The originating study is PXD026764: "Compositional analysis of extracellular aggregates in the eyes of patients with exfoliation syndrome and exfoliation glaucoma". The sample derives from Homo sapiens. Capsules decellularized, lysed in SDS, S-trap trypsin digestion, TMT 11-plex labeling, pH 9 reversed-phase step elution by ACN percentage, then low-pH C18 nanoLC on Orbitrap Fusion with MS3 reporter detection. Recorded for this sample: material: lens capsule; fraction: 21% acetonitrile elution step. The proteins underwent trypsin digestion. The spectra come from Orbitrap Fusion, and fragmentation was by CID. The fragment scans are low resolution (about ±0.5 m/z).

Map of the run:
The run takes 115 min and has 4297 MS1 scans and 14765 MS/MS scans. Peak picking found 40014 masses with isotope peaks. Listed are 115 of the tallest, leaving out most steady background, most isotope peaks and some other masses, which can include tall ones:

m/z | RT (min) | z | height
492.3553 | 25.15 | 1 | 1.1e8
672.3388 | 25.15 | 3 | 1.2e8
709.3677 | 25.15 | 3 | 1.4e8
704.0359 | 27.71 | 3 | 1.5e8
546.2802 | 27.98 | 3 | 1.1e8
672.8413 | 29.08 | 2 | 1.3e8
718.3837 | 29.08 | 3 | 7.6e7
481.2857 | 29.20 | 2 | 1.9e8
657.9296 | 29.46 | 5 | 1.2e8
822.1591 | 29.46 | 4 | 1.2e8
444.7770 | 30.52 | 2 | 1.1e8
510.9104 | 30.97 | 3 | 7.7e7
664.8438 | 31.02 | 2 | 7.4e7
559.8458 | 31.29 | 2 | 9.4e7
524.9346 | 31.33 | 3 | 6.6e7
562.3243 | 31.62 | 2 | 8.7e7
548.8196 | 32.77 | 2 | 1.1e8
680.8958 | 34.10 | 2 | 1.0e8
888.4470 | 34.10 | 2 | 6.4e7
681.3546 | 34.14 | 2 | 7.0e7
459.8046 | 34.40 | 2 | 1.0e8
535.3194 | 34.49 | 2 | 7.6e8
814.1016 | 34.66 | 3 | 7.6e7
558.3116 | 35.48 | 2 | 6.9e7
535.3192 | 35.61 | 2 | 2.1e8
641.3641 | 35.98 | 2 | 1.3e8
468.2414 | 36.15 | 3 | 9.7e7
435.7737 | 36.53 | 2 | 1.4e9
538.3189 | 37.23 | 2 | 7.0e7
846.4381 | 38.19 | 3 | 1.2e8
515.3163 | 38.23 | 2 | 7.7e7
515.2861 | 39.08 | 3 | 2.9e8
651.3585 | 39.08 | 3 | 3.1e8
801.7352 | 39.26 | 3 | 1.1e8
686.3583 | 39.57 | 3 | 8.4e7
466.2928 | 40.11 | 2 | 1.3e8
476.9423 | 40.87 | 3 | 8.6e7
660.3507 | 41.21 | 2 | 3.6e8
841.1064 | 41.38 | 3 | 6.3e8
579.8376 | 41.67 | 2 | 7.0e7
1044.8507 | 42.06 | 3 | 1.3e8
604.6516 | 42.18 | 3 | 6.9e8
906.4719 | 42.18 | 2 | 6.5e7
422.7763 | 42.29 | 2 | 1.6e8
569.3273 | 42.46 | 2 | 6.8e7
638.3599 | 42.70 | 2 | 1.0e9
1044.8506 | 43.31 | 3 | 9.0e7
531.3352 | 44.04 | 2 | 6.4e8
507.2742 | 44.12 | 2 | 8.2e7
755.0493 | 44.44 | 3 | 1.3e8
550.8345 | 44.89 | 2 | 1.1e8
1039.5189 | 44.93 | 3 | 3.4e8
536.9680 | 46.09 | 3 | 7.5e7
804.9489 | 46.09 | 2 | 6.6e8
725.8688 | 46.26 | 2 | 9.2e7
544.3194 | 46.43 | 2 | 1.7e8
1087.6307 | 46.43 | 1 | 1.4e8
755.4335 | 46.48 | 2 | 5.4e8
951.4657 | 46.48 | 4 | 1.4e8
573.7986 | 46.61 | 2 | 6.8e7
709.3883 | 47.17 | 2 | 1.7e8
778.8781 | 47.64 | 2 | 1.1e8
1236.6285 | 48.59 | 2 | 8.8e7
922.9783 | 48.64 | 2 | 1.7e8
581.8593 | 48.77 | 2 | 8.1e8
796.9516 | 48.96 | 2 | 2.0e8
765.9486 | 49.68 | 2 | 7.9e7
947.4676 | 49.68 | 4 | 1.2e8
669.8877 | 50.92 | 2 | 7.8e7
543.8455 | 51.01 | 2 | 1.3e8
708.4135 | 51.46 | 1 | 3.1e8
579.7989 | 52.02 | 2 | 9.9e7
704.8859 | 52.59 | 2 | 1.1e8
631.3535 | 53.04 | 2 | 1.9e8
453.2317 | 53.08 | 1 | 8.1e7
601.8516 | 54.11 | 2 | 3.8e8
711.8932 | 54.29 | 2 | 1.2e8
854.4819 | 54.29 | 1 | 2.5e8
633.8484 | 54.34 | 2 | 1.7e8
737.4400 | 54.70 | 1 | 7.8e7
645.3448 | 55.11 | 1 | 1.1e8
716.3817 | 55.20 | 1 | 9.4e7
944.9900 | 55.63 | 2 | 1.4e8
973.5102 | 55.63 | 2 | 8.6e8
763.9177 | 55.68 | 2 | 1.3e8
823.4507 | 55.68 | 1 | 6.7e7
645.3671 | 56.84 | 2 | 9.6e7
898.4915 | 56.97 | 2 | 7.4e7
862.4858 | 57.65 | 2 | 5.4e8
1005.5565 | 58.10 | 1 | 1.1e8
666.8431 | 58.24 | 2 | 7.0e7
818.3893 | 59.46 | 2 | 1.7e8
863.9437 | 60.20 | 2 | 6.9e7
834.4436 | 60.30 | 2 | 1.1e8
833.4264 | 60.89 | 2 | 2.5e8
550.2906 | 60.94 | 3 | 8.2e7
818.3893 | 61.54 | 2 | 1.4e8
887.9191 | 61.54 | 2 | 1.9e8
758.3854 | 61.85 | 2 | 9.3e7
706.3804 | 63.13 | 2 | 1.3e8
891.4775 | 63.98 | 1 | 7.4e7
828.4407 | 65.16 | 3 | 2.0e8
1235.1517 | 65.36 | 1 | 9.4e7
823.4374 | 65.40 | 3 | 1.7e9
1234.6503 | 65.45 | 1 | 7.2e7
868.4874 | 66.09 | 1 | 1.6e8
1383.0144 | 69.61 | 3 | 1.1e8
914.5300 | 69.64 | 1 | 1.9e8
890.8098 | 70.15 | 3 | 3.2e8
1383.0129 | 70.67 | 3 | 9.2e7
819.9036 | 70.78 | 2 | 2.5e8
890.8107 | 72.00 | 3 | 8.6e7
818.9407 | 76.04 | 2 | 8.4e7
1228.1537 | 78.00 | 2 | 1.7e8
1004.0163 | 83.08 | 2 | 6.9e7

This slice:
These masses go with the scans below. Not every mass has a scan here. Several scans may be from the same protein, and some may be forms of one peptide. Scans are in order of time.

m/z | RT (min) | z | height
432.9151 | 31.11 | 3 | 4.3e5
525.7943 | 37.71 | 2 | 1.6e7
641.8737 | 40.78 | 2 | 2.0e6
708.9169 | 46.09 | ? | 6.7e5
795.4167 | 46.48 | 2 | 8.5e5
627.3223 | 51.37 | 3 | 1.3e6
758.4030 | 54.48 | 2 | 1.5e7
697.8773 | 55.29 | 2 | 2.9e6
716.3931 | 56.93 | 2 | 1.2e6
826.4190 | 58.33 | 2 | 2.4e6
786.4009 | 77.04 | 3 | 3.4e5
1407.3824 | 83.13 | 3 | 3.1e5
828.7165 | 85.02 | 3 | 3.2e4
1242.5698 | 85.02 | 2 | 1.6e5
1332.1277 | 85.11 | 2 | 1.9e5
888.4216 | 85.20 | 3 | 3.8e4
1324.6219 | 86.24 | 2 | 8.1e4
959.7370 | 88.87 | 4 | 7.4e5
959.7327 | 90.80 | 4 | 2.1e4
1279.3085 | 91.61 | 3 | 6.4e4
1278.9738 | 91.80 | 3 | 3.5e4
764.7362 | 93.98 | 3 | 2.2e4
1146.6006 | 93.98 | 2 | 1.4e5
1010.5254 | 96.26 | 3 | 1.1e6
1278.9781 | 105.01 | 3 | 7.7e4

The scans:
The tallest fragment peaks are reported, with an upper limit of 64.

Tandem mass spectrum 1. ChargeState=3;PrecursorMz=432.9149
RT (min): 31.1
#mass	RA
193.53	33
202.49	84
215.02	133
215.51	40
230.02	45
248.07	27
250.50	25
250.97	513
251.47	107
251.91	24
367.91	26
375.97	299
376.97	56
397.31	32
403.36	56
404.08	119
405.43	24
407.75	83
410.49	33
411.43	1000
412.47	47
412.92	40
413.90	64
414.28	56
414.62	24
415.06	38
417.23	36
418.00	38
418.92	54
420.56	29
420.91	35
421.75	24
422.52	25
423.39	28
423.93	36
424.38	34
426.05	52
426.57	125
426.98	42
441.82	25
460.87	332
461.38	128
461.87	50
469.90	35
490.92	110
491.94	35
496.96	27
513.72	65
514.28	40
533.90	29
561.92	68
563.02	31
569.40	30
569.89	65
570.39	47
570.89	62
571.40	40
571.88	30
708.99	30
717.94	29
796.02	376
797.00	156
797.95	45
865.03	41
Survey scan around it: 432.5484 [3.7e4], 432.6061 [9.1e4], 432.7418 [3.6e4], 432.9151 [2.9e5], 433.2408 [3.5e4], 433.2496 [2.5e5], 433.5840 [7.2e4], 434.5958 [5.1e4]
Annotated peaks:
- y1, 375.97
- y2, 490.92
- y3, 561.92
- y4, 708.99
- y5, 796.02
- b2^2+, 250.97
- b5^2+, 404.08
- b6^2+, 460.87
- precursor-H2O^3+, 426.57
- y1 13C, 376.97
- y2 13C, 491.94
- y3 13C, 563.02
- y5 13C, 797.00
Matches:
* [TMT6plex]-RDSFAN[Deamidated]K[TMT6plex] (prob. 95%)

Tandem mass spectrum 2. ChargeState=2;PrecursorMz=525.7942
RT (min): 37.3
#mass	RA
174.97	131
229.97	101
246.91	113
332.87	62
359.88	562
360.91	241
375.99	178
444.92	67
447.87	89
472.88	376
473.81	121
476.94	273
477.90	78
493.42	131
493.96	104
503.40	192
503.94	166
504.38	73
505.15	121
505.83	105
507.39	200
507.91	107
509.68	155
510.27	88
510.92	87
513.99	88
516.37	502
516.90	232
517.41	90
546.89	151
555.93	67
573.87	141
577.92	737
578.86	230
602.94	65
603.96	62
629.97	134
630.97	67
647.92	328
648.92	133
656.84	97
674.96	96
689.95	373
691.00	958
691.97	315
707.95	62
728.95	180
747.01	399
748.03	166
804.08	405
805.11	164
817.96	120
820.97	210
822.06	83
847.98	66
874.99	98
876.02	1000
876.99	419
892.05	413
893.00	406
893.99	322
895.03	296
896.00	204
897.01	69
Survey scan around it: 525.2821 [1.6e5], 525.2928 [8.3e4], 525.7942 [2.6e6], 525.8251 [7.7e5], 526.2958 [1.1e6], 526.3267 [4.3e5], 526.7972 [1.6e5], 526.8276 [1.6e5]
Annotated peaks:
- y1, 174.97
- y4, 503.94
- y5, 602.94
- y6, 689.95
- b2, 447.87
- b3, 546.89
- b4, 647.92
- b5, 747.01
- b6, 876.02
- b4-H2O, 629.97
- a1, 332.87
- a6, 847.98
- precursor-H2O^2+, 516.37
- b4-H2O 13C, 630.97
- b4 13C, 648.92
- b5 13C, 748.03
- b6 13C, 876.99
Matches:
* [TMT6plex]-MSVTVER (prob. 95%)

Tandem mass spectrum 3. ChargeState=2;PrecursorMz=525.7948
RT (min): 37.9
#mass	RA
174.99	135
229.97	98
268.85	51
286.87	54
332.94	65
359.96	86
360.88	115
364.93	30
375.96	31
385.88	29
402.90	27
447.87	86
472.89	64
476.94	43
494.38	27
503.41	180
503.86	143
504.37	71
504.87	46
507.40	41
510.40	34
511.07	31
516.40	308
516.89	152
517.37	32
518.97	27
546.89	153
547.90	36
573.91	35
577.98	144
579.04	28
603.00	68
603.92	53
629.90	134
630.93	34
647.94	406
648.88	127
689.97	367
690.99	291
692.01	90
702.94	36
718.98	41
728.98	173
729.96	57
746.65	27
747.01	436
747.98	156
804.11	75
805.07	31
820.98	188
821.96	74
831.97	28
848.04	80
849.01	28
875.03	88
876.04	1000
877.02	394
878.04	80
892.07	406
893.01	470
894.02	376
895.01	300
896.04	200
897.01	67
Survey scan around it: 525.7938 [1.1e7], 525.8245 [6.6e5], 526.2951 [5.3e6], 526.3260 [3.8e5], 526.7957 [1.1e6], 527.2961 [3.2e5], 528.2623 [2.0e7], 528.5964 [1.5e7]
Same precursor as scan 2. Shared peaks include scan 2's b2, b3, b4, b5, b6, y4, y5 and y6.
Annotated peaks:
- y3, 402.90
- y4, 503.86
- y5, 603.00
- y6, 689.97
- b1, 360.88
- b2, 447.87
- b3, 546.89
- b4, 647.94
- b5, 747.01
- b6, 876.04
- y3-NH3, 385.88
- b4-H2O, 629.90
- b5-H2O, 728.98
- a1, 332.94
- a3, 518.97
- precursor-H2O^2+, 516.40
- b3 13C, 547.90
- b4-H2O 13C, 630.93
- b4 13C, 648.88
- b5-H2O 13C, 729.96
- b5 13C, 747.98
- b6 13C, 877.02
Matches:
* [TMT6plex]-MSVTVER (prob. 95%)

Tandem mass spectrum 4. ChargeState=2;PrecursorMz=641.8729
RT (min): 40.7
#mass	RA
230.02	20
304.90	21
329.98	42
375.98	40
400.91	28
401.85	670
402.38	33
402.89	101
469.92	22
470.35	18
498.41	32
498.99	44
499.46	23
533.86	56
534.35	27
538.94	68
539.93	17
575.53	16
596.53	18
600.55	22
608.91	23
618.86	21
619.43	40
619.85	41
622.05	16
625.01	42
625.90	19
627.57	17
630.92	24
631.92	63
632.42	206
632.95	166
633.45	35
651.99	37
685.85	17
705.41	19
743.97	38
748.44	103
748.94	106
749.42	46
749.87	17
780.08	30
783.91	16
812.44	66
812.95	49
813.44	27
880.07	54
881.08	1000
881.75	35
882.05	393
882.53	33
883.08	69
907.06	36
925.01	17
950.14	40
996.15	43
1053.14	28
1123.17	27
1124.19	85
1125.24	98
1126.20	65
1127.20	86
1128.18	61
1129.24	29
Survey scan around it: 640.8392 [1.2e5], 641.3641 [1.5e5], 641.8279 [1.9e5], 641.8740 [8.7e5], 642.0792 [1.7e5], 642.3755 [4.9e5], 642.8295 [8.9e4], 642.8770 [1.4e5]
Annotated peaks:
- y1, 375.98
- y2, 538.94
- y3, 651.99
- y4, 780.08
- y5, 881.08
- y6, 996.15
- b2, 401.85
- b4, 630.92
- b5, 743.97
- b6, 907.06
- precursor-H2O^2+, 632.42
- y2 13C, 539.93
Matches:
* [TMT6plex]-GN[Deamidated]TQIYK[TMT6plex] (prob. 35%)
* [TMT6plex]-GNTQ[Deamidated]IYK[TMT6plex] (prob. 5%)
* something unlisted (prob. 60%)
Same sequence; the site is what is uncertain.

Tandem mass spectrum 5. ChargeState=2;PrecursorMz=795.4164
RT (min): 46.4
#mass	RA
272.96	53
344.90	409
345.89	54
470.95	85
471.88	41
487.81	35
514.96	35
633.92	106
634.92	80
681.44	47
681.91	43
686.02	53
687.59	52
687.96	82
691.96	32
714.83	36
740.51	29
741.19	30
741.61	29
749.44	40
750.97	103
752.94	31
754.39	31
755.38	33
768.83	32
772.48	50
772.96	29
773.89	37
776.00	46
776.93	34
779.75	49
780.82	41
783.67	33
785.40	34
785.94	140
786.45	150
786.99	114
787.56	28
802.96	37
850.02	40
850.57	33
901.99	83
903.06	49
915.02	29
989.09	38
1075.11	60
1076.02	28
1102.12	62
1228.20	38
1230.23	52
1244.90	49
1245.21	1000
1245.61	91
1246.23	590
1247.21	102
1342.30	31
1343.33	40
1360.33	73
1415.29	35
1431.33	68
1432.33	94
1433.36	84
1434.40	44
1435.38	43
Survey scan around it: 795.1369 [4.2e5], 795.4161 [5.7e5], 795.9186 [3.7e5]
Annotated peaks:
- y4, 487.81
- y6, 687.96
- y8, 915.02
- y9, 1075.11
- y11, 1245.21
- b1, 344.90
- b3, 514.96
- b5, 802.96
- b6, 901.99
- b7, 989.09
- b8, 1102.12
- b9, 1230.23
- b11, 1415.29
- y4-NH3, 470.95
- y11-NH3, 1228.20
- b6 13C, 903.06
- y9 13C, 1076.02
Matches:
* [TMT6plex]-DGLC[Carbamidomethyl]QVSLQQGR (prob. 99%)

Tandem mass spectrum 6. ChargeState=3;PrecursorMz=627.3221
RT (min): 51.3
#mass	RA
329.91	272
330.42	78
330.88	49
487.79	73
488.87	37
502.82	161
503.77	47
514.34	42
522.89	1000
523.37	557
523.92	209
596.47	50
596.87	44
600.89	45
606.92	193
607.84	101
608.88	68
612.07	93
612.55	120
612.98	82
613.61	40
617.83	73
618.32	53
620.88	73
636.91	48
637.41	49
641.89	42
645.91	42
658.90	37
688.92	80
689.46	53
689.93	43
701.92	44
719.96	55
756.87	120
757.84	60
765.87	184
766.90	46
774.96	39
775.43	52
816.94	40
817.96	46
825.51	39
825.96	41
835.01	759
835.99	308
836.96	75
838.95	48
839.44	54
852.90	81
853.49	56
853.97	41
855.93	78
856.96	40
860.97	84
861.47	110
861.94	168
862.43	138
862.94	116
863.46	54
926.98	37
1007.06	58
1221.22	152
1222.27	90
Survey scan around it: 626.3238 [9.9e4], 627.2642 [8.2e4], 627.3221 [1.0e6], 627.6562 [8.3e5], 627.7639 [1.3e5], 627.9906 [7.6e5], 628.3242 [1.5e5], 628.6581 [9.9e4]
Annotated peaks:
- y4, 502.82
- y5, 658.90
- y5^2+, 329.91
- y9^2+, 522.89
- y11^2+, 636.91
- y13^2+, 774.96
- b3, 606.92
- b4, 719.96
- b5, 835.01
- b7, 1007.06
- b9, 1221.22
- b10^2+, 688.92
- y6-NH3, 756.87
- y4 13C, 503.77
- b3 13C, 607.84
- y6-NH3 13C, 757.84
- b5 13C, 835.99
- b9 13C, 1222.27
Matches:
* [TMT6plex]-TFQ[Deamidated]LDTAVDRPC[Carbamidomethyl]AR (prob. 98%)

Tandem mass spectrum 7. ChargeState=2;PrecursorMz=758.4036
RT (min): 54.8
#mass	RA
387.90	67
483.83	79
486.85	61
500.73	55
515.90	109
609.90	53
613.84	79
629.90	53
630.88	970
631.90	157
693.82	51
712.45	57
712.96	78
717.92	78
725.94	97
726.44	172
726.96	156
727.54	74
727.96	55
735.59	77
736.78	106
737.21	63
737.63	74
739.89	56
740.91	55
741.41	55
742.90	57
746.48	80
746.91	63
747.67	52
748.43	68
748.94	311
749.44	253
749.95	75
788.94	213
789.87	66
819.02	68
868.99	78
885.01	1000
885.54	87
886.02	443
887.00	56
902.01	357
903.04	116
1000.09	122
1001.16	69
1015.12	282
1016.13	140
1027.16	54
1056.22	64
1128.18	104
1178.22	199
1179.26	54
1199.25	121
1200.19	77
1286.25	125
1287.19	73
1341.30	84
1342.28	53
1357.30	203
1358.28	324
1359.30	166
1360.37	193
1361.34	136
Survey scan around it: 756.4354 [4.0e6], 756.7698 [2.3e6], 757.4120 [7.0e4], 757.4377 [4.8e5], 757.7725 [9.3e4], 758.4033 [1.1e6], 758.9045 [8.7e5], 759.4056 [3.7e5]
Annotated peaks:
- y5, 726.96
- y7, 885.01
- y8, 1000.09
- y9, 1128.18
- y10, 1199.25
- b2, 387.90
- b3, 515.90
- b4, 630.88
- b5, 717.92
- b6, 788.94
- b7, 902.01
- b8, 1015.12
- b9, 1178.22
- b10, 1341.30
- y3-NH3, 483.83
- precursor-H2O^2+, 748.94
- b4 13C, 631.90
- b6 13C, 789.87
- b7 13C, 903.04
- y8 13C, 1001.16
- b8 13C, 1016.13
- b9 13C, 1179.26
- y10 13C, 1200.19
- b10 13C, 1342.28
Matches:
* [TMT6plex]-SAQDSALLYYR (prob. 99%)

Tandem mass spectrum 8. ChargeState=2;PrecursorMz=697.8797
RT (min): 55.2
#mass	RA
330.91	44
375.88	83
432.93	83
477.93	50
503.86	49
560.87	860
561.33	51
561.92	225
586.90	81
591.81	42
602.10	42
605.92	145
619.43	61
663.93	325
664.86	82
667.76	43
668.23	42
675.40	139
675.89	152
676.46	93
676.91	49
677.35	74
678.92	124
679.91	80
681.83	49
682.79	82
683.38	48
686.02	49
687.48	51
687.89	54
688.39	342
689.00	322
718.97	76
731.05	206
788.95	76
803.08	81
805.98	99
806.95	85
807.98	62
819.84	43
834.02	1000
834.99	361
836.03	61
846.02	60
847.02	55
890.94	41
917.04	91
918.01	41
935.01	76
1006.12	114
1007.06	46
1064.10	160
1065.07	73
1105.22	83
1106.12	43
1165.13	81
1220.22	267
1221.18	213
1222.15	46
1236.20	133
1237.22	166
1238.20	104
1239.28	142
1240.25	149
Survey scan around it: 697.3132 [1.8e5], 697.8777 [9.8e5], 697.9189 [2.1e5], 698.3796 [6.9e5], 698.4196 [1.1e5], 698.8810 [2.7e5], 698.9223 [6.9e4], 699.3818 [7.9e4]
Annotated peaks:
- y5, 560.87
- y6, 675.89
- y7, 788.95
- y8, 917.04
- y9, 1064.10
- b1, 330.91
- b2, 477.93
- b3, 605.92
- b4, 718.97
- b5, 834.02
- b6, 935.01
- b7, 1006.12
- b8, 1105.22
- b9, 1220.22
- precursor-H2O^2+, 688.39
- b5 13C, 834.99
- b7 13C, 1007.06
- y9 13C, 1065.07
- b8 13C, 1106.12
- b9 13C, 1221.18
Matches:
* [TMT6plex]-TFQLDTAVDR (prob. 99%)

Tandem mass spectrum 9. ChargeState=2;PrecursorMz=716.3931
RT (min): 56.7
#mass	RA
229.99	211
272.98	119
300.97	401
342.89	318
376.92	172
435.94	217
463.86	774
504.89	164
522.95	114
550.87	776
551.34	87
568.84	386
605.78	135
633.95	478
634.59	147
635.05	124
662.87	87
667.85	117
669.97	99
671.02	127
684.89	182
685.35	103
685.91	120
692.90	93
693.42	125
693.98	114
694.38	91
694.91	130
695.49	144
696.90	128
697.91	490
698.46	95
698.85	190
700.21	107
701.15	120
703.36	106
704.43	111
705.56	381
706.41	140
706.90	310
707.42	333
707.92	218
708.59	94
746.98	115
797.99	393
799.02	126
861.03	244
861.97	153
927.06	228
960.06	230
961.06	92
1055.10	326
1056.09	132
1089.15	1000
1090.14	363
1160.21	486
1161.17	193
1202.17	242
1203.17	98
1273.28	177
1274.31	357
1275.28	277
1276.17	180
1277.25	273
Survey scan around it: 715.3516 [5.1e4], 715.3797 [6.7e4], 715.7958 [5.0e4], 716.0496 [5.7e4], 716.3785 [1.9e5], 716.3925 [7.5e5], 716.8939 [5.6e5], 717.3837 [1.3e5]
Annotated peaks:
- y3, 342.89
- y6, 684.89
- y7, 797.99
- y8, 927.06
- y8^2+, 463.86
- y9, 1055.10
- b1, 376.92
- b2, 504.89
- b3, 633.95
- b4, 746.98
- b5, 861.03
- b6, 960.06
- b7, 1089.15
- b8, 1160.21
- precursor-H2O^2+, 707.42
- y7 13C, 799.02
- b5 13C, 861.97
- b6 13C, 961.06
- y9 13C, 1056.09
- b7 13C, 1090.14
- b8 13C, 1161.17
Matches:
* [TMT6plex]-FQELNVQ[Deamidated]APR (prob. 80%)
* [TMT6plex]-FQELN[Deamidated]VQAPR (prob. 15%)
Same sequence; the site is what is uncertain.

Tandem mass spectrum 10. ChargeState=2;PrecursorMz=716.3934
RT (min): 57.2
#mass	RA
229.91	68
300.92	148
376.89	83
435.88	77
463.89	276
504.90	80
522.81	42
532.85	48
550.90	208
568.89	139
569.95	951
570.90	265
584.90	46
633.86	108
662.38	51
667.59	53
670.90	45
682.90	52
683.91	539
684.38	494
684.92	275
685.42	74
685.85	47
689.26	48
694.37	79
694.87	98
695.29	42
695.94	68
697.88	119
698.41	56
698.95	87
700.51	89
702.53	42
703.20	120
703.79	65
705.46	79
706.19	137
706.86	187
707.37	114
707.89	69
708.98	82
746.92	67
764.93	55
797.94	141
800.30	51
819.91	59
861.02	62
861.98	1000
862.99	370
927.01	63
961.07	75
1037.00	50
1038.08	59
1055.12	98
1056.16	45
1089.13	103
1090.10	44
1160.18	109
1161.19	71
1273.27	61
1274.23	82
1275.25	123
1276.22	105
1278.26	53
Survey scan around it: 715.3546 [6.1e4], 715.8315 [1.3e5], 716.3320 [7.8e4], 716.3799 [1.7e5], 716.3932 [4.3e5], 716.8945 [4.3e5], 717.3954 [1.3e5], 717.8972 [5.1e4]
Annotated peaks:
- y5, 569.95
- y8, 927.01
- y8^2+, 463.89
- y9, 1055.12
- b1, 376.89
- b2, 504.90
- b3, 633.86
- b5, 861.98
- b6, 961.07
- b7, 1089.13
- b8, 1160.18
- y9-NH3, 1038.08
- y5 13C, 570.90
- b5 13C, 862.99
- y9 13C, 1056.16
- b7 13C, 1090.10
- b8 13C, 1161.19
Matches:
* [TMT6plex]-FQELN[Deamidated]VQAPR (prob. 90%)

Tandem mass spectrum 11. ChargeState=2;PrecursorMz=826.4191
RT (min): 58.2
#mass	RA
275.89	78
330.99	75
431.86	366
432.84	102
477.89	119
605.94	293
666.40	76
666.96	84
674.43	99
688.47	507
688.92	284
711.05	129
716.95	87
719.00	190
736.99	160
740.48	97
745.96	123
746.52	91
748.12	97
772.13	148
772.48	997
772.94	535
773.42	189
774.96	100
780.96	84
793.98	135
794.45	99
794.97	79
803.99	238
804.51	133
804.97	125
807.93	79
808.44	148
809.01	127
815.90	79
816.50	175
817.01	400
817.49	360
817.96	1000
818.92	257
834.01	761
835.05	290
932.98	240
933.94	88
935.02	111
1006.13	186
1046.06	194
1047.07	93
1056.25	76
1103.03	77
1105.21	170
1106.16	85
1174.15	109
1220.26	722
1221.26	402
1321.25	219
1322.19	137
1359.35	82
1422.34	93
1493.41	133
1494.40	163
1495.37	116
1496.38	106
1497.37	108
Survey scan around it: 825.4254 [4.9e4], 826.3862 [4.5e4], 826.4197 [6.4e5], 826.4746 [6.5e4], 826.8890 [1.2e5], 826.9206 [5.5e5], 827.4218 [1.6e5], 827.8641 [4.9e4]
Relative to scan 8, the neutral mass is about 257.08 Da heavier. Recurring here: that scan's b2, b3, b4, b5, b6, b7, b8 and b9. Shifted by that mass: that scan's y5 to 817.96 (y7 here), y6 to 932.98 (y8 here), y7 to 1046.06 (y9 here), y8 to 1174.15 (y10 here), y9 to 1321.25 (y11 here).
Annotated peaks:
- y2, 275.89
- y3, 431.86
- y6, 716.95
- y7, 817.96
- y8, 932.98
- y9, 1046.06
- y10, 1174.15
- y11, 1321.25
- b1, 330.99
- b2, 477.89
- b3, 605.94
- b4, 719.00
- b5, 834.01
- b6, 935.02
- b7, 1006.13
- b8, 1105.21
- b9, 1220.26
- b10^2+, 688.47
- b11^2+, 736.99
- b10-NH3, 1359.35
- precursor-H2O^2+, 817.01
- y3 13C, 432.84
- y7 13C, 818.92
- b5 13C, 835.05
- y8 13C, 933.94
- y9 13C, 1047.07
- b8 13C, 1106.16
- b9 13C, 1221.26
- y11 13C, 1322.19
Matches:
* [TMT6plex]-TFQLDTAVDRPC[Carbamidomethyl] (prob. 99%)

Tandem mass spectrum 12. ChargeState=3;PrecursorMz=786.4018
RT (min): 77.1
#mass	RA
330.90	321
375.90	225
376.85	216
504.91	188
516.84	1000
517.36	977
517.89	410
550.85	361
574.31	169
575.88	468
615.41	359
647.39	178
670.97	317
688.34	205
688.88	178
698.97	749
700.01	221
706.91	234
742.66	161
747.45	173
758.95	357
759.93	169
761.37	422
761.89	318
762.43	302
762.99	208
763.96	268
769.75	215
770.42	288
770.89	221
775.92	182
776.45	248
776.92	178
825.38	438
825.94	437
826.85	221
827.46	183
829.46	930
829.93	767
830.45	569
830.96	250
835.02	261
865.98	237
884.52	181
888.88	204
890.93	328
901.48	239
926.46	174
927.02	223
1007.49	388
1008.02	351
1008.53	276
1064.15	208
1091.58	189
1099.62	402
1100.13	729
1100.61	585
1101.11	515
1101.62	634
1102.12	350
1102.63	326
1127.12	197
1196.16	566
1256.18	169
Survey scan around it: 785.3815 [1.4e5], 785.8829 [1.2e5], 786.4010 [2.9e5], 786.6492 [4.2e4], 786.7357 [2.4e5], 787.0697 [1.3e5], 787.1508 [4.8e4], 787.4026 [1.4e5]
Annotated peaks:
- y1, 375.90
- y2, 504.91
- y3, 575.88
- y4, 706.91
- y5, 835.02
- y7, 1127.12
- y10^2+, 763.96
- y11^2+, 829.46
- y14^2+, 1007.49
- b4, 698.97
- b7^2+, 550.85
- b8^2+, 615.41
- b10^2+, 761.37
- b11^2+, 825.38
- b12^2+, 890.93
- b13^2+, 926.46
- b4 13C, 700.01
Matches:
* [TMT6plex]-ILNEMRDQYEQMAEK[TMT6plex] picked at isotope +1 (prob. 55%)
* [TMT6plex]-ILNEMRDQ[Deamidated]YEQMAEK[TMT6plex] (prob. 15%)
* [TMT6plex]-ILNEMRDQYEQ[Deamidated]MAEK[TMT6plex] (prob. 10%)
* something unlisted (prob. 20%)

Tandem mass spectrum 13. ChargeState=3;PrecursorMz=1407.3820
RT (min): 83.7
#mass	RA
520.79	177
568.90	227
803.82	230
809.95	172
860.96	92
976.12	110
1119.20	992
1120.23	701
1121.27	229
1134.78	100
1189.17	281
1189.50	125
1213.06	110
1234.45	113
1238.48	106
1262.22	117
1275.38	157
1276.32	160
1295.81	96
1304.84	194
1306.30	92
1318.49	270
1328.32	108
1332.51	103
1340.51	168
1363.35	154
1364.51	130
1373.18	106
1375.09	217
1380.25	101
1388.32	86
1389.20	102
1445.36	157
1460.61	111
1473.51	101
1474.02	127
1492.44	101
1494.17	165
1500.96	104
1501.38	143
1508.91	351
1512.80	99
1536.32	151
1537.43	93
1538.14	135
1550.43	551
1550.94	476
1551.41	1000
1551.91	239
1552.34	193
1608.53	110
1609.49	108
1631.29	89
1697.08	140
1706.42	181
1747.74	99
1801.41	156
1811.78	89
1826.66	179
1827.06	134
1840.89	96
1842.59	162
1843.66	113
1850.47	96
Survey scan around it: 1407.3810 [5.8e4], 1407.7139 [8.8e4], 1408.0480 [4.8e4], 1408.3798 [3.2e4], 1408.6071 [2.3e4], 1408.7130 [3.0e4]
Annotated peaks:
- y5, 568.90
- y10, 1119.20
- y12, 1275.38
- y13, 1332.51
- y14, 1445.36
- y15, 1608.53
- y17, 1842.59
- b9, 1234.45
- b10, 1363.35
- b12^2+, 803.82
- b19^2+, 1189.17
- b21^2+, 1306.30
- b22^2+, 1388.32
- b25^2+, 1501.38
- b26^2+, 1551.41
- b25-H2O^2+, 1492.44
- b11-H2O or b24^2+, 1473.51
- y10 13C, 1120.23
- b10 13C, 1364.51
- y15 13C, 1609.49
- y17 13C, 1843.66
Matches:
* [TMT6plex]-VERATVYSVEQDN[Deamidated]DLELADAYYLGGVPPDQLPPSLR (prob. 25%)
* [TMT6plex]-VERATVYSVEQDNDLELADAYYLGGVPPDQLPPSLR picked at isotope +1 (prob. 10%)
* something unlisted (prob. 65%)

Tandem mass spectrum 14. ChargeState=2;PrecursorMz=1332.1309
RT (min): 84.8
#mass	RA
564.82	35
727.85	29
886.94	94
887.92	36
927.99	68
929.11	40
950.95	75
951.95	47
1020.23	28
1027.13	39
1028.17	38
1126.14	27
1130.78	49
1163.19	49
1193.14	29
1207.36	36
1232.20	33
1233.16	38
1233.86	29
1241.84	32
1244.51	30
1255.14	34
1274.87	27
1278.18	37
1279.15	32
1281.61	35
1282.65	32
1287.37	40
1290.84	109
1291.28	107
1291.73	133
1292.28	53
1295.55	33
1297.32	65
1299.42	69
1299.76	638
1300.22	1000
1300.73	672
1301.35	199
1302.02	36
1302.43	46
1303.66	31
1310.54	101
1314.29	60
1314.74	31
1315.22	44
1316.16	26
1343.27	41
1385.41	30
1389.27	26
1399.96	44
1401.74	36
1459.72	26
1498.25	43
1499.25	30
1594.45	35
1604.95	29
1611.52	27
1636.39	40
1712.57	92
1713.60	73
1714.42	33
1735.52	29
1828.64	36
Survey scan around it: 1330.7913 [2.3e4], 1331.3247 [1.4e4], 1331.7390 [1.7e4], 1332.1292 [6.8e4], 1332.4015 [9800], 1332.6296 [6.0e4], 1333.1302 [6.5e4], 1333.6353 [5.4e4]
Annotated peaks:
- y4, 564.82
- y5, 727.85
- y7, 927.99
- y8, 1027.13
- y9, 1126.14
- y10, 1255.14
- y12, 1498.25
- y13, 1611.52
- y14, 1712.57
- b6, 950.95
- b12, 1636.39
- b13, 1735.52
- y13-NH3, 1594.45
- y7 13C, 929.11
- b6 13C, 951.95
- y12 13C, 1499.25
- y14 13C, 1713.60
Matches:
* [TMT6plex]-GC[Carbamidomethyl]IEM[Oxidation]DTLNEEVVSLYNFER (prob. 90%)

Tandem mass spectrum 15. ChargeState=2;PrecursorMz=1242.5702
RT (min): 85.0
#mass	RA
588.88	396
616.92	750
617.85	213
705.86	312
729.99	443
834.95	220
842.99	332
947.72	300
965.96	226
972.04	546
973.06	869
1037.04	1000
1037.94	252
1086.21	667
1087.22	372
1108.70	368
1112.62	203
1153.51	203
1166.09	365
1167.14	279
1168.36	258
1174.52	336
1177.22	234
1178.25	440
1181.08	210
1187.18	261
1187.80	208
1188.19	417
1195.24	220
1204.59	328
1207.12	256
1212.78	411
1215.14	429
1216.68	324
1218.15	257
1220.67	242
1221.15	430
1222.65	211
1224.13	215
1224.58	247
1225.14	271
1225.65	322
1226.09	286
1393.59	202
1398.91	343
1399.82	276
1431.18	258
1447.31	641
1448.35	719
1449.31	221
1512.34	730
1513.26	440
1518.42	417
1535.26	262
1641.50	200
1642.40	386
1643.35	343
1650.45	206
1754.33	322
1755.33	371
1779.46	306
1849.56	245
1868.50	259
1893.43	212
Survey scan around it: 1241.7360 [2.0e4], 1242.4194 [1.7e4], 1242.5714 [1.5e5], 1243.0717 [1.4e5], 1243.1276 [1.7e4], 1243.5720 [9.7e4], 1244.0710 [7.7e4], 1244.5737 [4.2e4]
Annotated peaks:
- y6, 705.86
- y7, 834.95
- y8, 965.96
- y9, 1037.04
- y10, 1166.09
- y13, 1512.34
- y14, 1641.50
- y15, 1754.33
- b5, 616.92
- b6, 729.99
- b7, 842.99
- b8, 972.04
- b9, 1086.21
- b10, 1187.18
- b12, 1447.31
- b13, 1518.42
- y16-H2O, 1849.56
- b5 13C, 617.85
- y9 13C, 1037.94
- b9 13C, 1087.22
- y10 13C, 1167.14
- b12 13C, 1448.35
- y13 13C, 1513.26
- y15 13C, 1755.33
Matches:
* [TMT6plex]-GGSGELLENTMEAMENSMAQR (prob. 99%)

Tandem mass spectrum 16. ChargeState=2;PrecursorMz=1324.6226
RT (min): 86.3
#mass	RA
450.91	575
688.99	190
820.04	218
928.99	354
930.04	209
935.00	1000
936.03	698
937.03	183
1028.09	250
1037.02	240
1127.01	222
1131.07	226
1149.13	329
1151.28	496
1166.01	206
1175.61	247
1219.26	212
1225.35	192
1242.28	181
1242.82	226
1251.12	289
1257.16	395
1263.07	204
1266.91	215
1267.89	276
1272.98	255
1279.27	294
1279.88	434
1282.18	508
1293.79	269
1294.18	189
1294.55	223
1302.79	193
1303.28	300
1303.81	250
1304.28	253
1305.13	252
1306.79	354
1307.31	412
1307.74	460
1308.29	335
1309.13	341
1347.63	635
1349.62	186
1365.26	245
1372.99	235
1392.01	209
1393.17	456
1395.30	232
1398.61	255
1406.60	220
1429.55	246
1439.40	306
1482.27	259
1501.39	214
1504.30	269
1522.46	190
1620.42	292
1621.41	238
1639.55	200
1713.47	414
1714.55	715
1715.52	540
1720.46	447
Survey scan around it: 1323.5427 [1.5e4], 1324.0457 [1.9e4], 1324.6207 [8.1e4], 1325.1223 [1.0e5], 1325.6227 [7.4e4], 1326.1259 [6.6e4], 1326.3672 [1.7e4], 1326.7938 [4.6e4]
Annotated peaks: none made
Matches: unassigned

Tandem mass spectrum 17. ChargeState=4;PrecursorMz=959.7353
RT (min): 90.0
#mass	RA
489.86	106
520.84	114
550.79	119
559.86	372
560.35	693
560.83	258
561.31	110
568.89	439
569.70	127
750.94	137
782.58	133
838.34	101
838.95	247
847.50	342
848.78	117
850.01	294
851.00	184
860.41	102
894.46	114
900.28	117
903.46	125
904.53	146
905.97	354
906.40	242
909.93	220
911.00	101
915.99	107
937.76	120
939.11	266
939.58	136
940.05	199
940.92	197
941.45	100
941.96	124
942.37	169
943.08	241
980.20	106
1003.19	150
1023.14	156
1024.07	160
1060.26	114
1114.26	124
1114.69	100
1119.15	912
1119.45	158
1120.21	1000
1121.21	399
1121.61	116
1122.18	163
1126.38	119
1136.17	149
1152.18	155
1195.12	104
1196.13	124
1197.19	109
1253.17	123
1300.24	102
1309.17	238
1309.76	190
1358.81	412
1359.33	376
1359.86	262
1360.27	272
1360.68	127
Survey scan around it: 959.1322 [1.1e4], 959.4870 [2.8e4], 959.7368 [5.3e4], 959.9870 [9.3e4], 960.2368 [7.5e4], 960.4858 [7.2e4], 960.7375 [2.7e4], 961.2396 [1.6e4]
Annotated peaks:
- y5, 568.89
- y10, 1119.15
- y10^2+, 560.35
- b5, 750.94
- b6, 850.01
- b19^2+, 1195.12
- b23^2+, 1358.81
- y5 13C, 569.70
- b6 13C, 851.00
Matches:
* [TMT6plex]-ATVYSVEQDNDLELADAYYLGGVPPDQLPPSLR picked at isotope +1 (prob. 35%)
* [TMT6plex]-ATVYSVEQDNDLELADAYYLGGVPPDQ[Deamidated]LPPSLR (prob. 5%)
* [TMT6plex]-ATVYSVEQDN[Deamidated]DLELADAYYLGGVPPDQLPPSLR (prob. 5%)
* something unlisted (prob. 55%)

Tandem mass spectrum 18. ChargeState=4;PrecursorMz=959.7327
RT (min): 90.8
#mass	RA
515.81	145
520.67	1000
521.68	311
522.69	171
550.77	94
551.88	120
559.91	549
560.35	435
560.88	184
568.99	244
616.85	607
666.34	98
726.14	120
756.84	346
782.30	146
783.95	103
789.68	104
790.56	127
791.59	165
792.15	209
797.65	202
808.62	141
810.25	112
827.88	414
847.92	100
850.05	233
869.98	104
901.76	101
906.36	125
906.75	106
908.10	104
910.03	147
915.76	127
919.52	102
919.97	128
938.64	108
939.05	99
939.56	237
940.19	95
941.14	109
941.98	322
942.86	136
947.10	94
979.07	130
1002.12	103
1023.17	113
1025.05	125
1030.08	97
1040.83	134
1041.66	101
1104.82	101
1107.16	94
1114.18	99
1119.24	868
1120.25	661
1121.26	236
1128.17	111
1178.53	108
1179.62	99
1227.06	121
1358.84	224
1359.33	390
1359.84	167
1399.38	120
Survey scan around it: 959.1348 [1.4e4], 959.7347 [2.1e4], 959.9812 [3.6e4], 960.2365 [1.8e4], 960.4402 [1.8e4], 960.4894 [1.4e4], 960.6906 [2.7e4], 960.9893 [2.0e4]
Annotated peaks:
- y5, 568.99
- y7, 810.25
- y10, 1119.24
- y10^2+, 559.91
- b6, 850.05
- b8, 1107.16
- b18^2+, 1114.18
- b23^2+, 1359.33
- y7-H2O, 792.15
- b7 or y18^2+, 979.07
- y10 13C, 1120.25
Matches:
* [TMT6plex]-ATVYSVEQDN[Deamidated]DLELADAYYLGGVPPDQLPPSLR (prob. 25%)
* [TMT6plex]-ATVYSVEQ[Deamidated]DNDLELADAYYLGGVPPDQLPPSLR (prob. 10%)
* something unlisted (prob. 65%)
Same sequence; the site is what is uncertain.

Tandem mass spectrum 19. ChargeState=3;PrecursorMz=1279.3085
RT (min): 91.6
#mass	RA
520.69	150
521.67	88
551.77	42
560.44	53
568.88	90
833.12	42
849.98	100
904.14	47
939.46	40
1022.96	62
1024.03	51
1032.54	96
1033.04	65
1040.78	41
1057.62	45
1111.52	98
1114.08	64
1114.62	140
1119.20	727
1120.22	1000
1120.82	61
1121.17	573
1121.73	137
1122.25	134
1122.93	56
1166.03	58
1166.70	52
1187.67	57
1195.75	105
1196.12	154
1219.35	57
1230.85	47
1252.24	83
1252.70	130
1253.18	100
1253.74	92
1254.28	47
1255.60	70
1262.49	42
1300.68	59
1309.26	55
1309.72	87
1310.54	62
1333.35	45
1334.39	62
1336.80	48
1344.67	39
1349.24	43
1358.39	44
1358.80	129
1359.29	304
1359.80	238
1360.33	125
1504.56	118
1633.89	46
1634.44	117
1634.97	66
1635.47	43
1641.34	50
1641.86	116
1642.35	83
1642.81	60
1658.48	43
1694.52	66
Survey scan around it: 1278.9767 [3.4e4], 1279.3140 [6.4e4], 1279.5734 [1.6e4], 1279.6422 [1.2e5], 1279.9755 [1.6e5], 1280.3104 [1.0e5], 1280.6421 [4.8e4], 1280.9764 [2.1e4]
Annotated peaks:
- y10^2+, 560.44
- b17^2+, 1033.04
- b18^2+, 1114.62
- b19^2+, 1196.12
- b20^2+, 1252.70
- b23^2+, 1359.29
- b28^2+, 1634.44
- b22-H2O^2+, 1300.68
- b22^2+ or a10, 1309.72
Matches:
* [TMT6plex]-ATVYSVEQDN[Deamidated]DLELADAYYLGGVPPDQLPPSLR (prob. 30%)
* [TMT6plex]-ATVYSVEQ[Deamidated]DNDLELADAYYLGGVPPDQLPPSLR (prob. 15%)
* something unlisted (prob. 55%)
Same sequence; the site is what is uncertain.

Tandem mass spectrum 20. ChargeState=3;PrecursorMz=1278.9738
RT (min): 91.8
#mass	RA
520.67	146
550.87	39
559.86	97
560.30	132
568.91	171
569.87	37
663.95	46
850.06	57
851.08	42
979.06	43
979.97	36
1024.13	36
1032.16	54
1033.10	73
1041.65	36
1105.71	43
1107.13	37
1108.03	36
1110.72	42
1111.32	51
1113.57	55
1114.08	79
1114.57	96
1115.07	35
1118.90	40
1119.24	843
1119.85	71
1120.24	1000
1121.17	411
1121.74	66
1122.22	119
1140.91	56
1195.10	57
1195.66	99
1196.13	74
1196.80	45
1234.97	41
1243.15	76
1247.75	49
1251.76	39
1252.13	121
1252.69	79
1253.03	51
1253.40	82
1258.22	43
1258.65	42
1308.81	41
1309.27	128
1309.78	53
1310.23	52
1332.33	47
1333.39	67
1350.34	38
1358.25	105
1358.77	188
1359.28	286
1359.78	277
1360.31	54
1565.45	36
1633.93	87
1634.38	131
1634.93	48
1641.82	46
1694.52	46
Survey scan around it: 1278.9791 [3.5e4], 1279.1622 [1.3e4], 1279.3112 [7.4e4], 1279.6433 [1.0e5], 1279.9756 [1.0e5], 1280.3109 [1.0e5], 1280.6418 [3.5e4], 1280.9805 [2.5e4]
Annotated peaks:
- y5, 568.91
- y10, 1119.24
- y10^2+, 560.30
- y13, 1332.33
- b6, 850.06
- b8, 1107.13
- b19^2+, 1195.66
- b20^2+, 1252.13
- b22^2+, 1309.27
- b23^2+, 1358.77
- b28^2+, 1633.93
- y5 13C, 569.87
Matches:
* [TMT6plex]-ATVYSVEQDNDLELADAYYLGGVPPDQLPPSLR (prob. 90%)

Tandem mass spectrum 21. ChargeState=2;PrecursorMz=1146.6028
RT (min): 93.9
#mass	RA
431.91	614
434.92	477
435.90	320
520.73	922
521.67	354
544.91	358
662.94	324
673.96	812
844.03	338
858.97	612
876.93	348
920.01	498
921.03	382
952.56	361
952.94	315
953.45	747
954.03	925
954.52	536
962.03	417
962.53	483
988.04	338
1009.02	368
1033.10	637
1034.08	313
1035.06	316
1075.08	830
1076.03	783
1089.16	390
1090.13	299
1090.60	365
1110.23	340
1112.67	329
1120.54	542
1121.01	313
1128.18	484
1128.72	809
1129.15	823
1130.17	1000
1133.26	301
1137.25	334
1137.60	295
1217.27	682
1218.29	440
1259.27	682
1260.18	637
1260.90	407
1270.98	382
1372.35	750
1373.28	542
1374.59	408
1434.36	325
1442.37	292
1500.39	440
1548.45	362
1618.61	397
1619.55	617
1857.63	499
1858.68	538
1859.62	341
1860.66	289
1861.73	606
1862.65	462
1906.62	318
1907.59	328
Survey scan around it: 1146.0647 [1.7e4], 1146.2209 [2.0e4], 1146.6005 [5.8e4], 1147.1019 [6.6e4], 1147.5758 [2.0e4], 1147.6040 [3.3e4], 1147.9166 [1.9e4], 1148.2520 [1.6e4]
Annotated peaks:
- y3, 434.92
- y5, 662.94
- y7, 920.01
- y8, 1033.10
- y10, 1217.27
- y14, 1618.61
- y17^2+, 988.04
- b2, 431.91
- b3, 544.91
- b4, 673.96
- b6, 858.97
- b8, 1075.08
- b10, 1259.27
- b11, 1372.35
- b12, 1500.39
- b15, 1857.63
- precursor-H2O^2+, 1137.25
- y8 13C, 1034.08
- y10 13C, 1218.29
- b10 13C, 1260.18
- b11 13C, 1373.28
- b15 13C, 1858.68
Matches:
* [TMT6plex]-SDLEANSEALIQEIDFLR (prob. 95%)

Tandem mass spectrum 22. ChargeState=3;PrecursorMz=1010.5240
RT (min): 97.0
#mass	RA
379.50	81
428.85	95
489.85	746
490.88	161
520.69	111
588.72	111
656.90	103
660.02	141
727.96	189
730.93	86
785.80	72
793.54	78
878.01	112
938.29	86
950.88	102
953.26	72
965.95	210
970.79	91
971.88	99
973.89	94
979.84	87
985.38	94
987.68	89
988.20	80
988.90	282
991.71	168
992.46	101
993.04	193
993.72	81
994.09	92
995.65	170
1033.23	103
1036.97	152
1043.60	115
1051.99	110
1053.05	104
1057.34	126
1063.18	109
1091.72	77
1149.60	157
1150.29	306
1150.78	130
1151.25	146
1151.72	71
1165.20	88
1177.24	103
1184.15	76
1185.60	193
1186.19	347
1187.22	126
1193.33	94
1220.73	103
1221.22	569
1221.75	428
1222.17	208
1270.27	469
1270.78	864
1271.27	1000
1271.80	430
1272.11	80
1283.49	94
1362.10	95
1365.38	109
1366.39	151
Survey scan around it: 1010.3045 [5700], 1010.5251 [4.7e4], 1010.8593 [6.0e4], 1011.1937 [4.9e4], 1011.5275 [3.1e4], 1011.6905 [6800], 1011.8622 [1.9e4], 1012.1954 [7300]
Annotated peaks:
- y4, 489.85
- y6, 660.02
- y7, 730.93
- y8, 878.01
- b4, 656.90
- b5, 727.96
- b8, 953.26
- b10, 1165.20
- b12, 1365.38
- b20^2+, 1150.29
- b21^2+, 1185.60
- b22^2+, 1221.22
- b23^2+, 1270.78
- y9-H2O, 988.20
- y4 13C, 490.88
Matches:
* [TMT6plex]-QLGEAGPAVLSIDEDIGEQFAAVSLDR (prob. 65%)
* something unlisted (prob. 35%)

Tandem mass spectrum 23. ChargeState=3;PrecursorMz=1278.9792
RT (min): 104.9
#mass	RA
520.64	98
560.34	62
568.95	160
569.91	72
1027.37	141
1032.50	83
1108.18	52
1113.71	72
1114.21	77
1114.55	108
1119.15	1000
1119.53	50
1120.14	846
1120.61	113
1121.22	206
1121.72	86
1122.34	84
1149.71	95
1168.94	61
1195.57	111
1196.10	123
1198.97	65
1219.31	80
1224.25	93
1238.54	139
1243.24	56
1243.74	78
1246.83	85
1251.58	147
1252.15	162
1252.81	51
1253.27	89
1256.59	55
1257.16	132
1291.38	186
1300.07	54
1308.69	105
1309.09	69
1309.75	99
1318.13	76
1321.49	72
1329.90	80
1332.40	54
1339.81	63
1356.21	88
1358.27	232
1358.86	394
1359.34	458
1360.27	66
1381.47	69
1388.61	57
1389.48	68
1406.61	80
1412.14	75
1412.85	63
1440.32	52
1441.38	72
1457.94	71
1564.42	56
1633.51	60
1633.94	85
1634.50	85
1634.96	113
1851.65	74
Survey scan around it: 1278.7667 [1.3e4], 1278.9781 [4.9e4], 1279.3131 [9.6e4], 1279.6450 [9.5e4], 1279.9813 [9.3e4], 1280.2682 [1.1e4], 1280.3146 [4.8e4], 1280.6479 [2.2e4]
Same precursor as scan 20, but 13 min later. The peaks in common include that scan's b19^2+, b20^2+, b22^2+, b23^2+, b28^2+, y10 and y10^2+.
Annotated peaks:
- y10, 1119.53
- y10^2+, 560.34
- b17^2+, 1032.50
- b18^2+, 1114.21
- b19^2+, 1195.57
- b20^2+, 1252.15
- b22^2+, 1309.09
- b23^2+, 1358.86
- b28^2+, 1633.94
- b20-H2O^2+, 1243.24
- b22-H2O^2+, 1300.07
- a10, 1308.69
Matches:
* [TMT6plex]-ATVYSVEQDNDLELADAYYLGGVPPDQLPPSLR (prob. 60%)
* something unlisted (prob. 40%)

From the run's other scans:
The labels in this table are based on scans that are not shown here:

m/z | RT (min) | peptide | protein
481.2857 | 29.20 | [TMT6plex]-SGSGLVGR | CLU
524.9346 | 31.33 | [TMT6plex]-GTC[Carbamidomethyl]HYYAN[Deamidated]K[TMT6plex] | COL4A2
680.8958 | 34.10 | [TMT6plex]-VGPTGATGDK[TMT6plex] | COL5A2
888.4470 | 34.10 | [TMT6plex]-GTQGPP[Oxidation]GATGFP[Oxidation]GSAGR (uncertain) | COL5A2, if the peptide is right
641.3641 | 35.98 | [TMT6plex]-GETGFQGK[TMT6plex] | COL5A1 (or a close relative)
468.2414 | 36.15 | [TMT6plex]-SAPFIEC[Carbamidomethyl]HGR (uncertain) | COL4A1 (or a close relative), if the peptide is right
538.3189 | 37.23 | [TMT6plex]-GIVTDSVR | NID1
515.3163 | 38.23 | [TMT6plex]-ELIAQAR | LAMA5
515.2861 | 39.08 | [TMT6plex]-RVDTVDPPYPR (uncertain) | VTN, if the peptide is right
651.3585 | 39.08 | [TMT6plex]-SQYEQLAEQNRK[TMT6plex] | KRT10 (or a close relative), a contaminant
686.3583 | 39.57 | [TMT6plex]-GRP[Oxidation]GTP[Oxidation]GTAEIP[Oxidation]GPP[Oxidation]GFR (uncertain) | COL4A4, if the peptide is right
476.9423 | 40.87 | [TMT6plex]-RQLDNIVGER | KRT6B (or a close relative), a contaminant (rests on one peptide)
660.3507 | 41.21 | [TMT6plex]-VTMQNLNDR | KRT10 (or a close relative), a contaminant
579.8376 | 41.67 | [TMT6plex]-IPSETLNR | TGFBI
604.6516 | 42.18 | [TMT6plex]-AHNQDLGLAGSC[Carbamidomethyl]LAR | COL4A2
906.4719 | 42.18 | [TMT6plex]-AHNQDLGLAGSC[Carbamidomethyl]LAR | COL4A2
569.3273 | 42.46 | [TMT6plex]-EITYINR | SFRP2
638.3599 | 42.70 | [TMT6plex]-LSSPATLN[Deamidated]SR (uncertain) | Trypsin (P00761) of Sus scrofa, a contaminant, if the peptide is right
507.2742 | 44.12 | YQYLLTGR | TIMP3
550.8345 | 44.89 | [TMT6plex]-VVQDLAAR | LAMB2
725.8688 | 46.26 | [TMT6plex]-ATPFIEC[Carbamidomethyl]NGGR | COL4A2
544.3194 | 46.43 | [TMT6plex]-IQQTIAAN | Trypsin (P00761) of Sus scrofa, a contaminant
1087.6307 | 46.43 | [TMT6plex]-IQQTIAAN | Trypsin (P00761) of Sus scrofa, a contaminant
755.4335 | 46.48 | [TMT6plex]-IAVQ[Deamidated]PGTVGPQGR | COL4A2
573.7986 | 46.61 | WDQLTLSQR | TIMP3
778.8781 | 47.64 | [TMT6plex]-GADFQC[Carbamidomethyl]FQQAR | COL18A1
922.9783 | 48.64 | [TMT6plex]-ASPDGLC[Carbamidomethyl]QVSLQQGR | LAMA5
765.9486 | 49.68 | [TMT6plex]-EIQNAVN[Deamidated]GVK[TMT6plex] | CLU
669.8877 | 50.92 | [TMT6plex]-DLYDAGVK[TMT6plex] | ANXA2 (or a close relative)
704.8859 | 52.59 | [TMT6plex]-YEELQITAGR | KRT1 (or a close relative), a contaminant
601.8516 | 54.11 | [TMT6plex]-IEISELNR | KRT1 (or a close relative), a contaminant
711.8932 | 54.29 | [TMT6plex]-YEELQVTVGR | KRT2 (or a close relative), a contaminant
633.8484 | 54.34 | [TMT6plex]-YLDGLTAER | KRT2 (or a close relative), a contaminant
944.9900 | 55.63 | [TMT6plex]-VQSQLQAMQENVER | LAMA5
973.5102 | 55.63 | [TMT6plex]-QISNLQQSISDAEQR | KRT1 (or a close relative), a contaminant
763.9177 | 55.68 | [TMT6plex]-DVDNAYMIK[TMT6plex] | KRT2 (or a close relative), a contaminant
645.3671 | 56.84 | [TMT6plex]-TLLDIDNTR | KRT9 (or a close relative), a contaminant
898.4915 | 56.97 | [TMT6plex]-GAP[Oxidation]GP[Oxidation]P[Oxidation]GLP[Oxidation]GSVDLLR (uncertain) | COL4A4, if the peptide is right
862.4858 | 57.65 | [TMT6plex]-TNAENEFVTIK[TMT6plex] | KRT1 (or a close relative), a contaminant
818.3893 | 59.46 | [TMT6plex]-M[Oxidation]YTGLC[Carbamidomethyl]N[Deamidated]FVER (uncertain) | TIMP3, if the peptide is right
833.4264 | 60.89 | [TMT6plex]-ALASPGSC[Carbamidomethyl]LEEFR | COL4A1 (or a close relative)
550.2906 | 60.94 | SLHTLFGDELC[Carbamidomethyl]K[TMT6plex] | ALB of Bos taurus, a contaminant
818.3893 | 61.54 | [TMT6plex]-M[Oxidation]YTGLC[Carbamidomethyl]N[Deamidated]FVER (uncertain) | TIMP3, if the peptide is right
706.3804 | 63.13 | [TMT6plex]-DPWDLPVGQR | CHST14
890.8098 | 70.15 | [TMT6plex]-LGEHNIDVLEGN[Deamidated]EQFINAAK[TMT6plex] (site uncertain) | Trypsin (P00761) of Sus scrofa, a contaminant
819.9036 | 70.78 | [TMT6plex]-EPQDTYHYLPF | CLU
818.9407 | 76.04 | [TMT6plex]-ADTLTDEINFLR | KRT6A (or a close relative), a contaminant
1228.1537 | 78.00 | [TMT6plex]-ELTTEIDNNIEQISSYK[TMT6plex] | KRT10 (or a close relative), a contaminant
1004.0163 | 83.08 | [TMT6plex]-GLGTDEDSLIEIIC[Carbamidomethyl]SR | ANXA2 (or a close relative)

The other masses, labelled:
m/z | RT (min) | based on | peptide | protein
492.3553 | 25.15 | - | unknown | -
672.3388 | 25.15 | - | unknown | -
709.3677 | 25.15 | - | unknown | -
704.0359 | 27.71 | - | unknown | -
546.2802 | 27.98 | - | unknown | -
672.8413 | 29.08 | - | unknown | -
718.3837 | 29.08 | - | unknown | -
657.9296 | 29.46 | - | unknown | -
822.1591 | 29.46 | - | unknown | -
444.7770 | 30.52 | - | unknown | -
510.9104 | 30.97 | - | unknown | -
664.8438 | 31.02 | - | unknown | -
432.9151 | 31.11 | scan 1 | [TMT6plex]-RDSFAN[Deamidated]K[TMT6plex] | LGI1
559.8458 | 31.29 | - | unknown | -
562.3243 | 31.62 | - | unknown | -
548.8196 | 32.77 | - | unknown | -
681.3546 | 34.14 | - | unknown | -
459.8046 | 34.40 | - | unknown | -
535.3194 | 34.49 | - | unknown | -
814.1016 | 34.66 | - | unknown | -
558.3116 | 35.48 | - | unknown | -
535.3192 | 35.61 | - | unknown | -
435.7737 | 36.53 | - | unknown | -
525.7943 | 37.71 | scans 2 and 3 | [TMT6plex]-MSVTVER | LAMA5
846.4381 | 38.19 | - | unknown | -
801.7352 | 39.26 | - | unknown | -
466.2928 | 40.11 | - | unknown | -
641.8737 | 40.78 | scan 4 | [TMT6plex]-GN[Deamidated]TQIYK[TMT6plex] (only a guess) | LGI1, if the peptide is right
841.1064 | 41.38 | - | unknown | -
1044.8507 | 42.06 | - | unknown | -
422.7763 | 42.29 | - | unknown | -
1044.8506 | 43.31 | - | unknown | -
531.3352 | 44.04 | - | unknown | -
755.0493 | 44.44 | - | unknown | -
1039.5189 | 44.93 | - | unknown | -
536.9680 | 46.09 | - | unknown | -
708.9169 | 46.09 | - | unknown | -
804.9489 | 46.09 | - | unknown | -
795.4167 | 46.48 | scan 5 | [TMT6plex]-DGLC[Carbamidomethyl]QVSLQQGR | LAMA5
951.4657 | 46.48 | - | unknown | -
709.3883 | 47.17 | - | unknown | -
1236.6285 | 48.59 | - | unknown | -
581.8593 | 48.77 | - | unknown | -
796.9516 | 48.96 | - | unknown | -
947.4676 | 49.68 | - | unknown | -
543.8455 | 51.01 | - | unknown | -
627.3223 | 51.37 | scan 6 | [TMT6plex]-TFQ[Deamidated]LDTAVDRPC[Carbamidomethyl]AR | LAMA5
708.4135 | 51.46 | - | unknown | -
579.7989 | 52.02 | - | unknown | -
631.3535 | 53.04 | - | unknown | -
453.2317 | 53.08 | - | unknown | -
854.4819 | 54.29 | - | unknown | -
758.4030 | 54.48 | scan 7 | [TMT6plex]-SAQDSALLYYR | LAMA5
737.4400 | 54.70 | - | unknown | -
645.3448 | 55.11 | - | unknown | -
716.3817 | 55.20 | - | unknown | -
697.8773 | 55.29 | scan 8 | [TMT6plex]-TFQLDTAVDR | LAMA5
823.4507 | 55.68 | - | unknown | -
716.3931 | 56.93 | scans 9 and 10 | [TMT6plex]-FQELN[Deamidated]VQAPR | LGI1
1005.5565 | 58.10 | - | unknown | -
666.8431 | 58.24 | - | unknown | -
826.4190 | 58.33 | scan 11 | [TMT6plex]-TFQLDTAVDRPC[Carbamidomethyl] | LAMA5
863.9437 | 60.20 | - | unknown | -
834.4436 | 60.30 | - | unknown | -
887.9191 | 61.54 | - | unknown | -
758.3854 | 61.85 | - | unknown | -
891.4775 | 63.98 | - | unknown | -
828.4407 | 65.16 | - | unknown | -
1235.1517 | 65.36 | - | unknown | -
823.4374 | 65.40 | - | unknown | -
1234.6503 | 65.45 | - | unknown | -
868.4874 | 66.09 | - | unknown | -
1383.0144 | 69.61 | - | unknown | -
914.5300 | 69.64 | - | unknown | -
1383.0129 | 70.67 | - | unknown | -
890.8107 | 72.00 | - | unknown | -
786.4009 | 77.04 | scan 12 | [TMT6plex]-ILNEMRDQYEQMAEK[TMT6plex] picked at isotope +1 (uncertain) | KRT16 (or a close relative), a contaminant, if the peptide is right
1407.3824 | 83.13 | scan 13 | [TMT6plex]-VERATVYSVEQDN[Deamidated]DLELADAYYLGGVPPDQLPPSLR (only a guess) | LAMA5, if the peptide is right
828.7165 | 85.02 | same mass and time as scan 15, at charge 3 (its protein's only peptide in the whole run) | [TMT6plex]-GGSGELLENTMEAMENSMAQR | GDPD3 (rests on one peptide)
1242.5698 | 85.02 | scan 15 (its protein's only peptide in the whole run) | [TMT6plex]-GGSGELLENTMEAMENSMAQR | GDPD3 (rests on one peptide)
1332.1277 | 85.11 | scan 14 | [TMT6plex]-GC[Carbamidomethyl]IEM[Oxidation]DTLNEEVVSLYNFER | LAMA5
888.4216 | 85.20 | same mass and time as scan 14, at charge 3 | [TMT6plex]-GC[Carbamidomethyl]IEM[Oxidation]DTLNEEVVSLYNFER | LAMA5
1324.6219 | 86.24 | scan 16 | unknown | -
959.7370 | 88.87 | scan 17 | [TMT6plex]-ATVYSVEQDNDLELADAYYLGGVPPDQLPPSLR picked at isotope +1 (only a guess) | LAMA5, if the peptide is right
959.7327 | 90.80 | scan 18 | [TMT6plex]-ATVYSVEQDN[Deamidated]DLELADAYYLGGVPPDQLPPSLR (only a guess) | LAMA5, if the peptide is right
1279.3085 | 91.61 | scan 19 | [TMT6plex]-ATVYSVEQDN[Deamidated]DLELADAYYLGGVPPDQLPPSLR (only a guess) | LAMA5, if the peptide is right
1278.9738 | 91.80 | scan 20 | [TMT6plex]-ATVYSVEQDNDLELADAYYLGGVPPDQLPPSLR | LAMA5
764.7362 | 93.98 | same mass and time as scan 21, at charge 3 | [TMT6plex]-SDLEANSEALIQEIDFLR | -
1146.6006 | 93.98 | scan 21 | [TMT6plex]-SDLEANSEALIQEIDFLR | -
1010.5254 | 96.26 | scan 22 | [TMT6plex]-QLGEAGPAVLSIDEDIGEQFAAVSLDR (uncertain) | LAMA5, if the peptide is right
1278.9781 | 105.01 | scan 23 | [TMT6plex]-ATVYSVEQDNDLELADAYYLGGVPPDQLPPSLR (uncertain) | LAMA5, if the peptide is right

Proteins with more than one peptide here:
- Scans 1, 9 and 10: 2 peptides of Leucine-rich glioma-inactivated protein 1 (LGI1, O95970). These scans cover residues 311-317 and 514-523 of its 557 residues. Scan 4 may belong here too.
- Scans 2, 3, 5, 6, 7, 8, 11, 14 and 20: 8 peptides of Laminin subunit alpha-5 (LAMA5, O15230). These scans cover residues 2842-2848, 2898-2931, 3046-3078, 3155-3165 and 3169-3180 of its 3695 residues. Scans 13, 17, 18, 19, 22 and 23 may belong here too.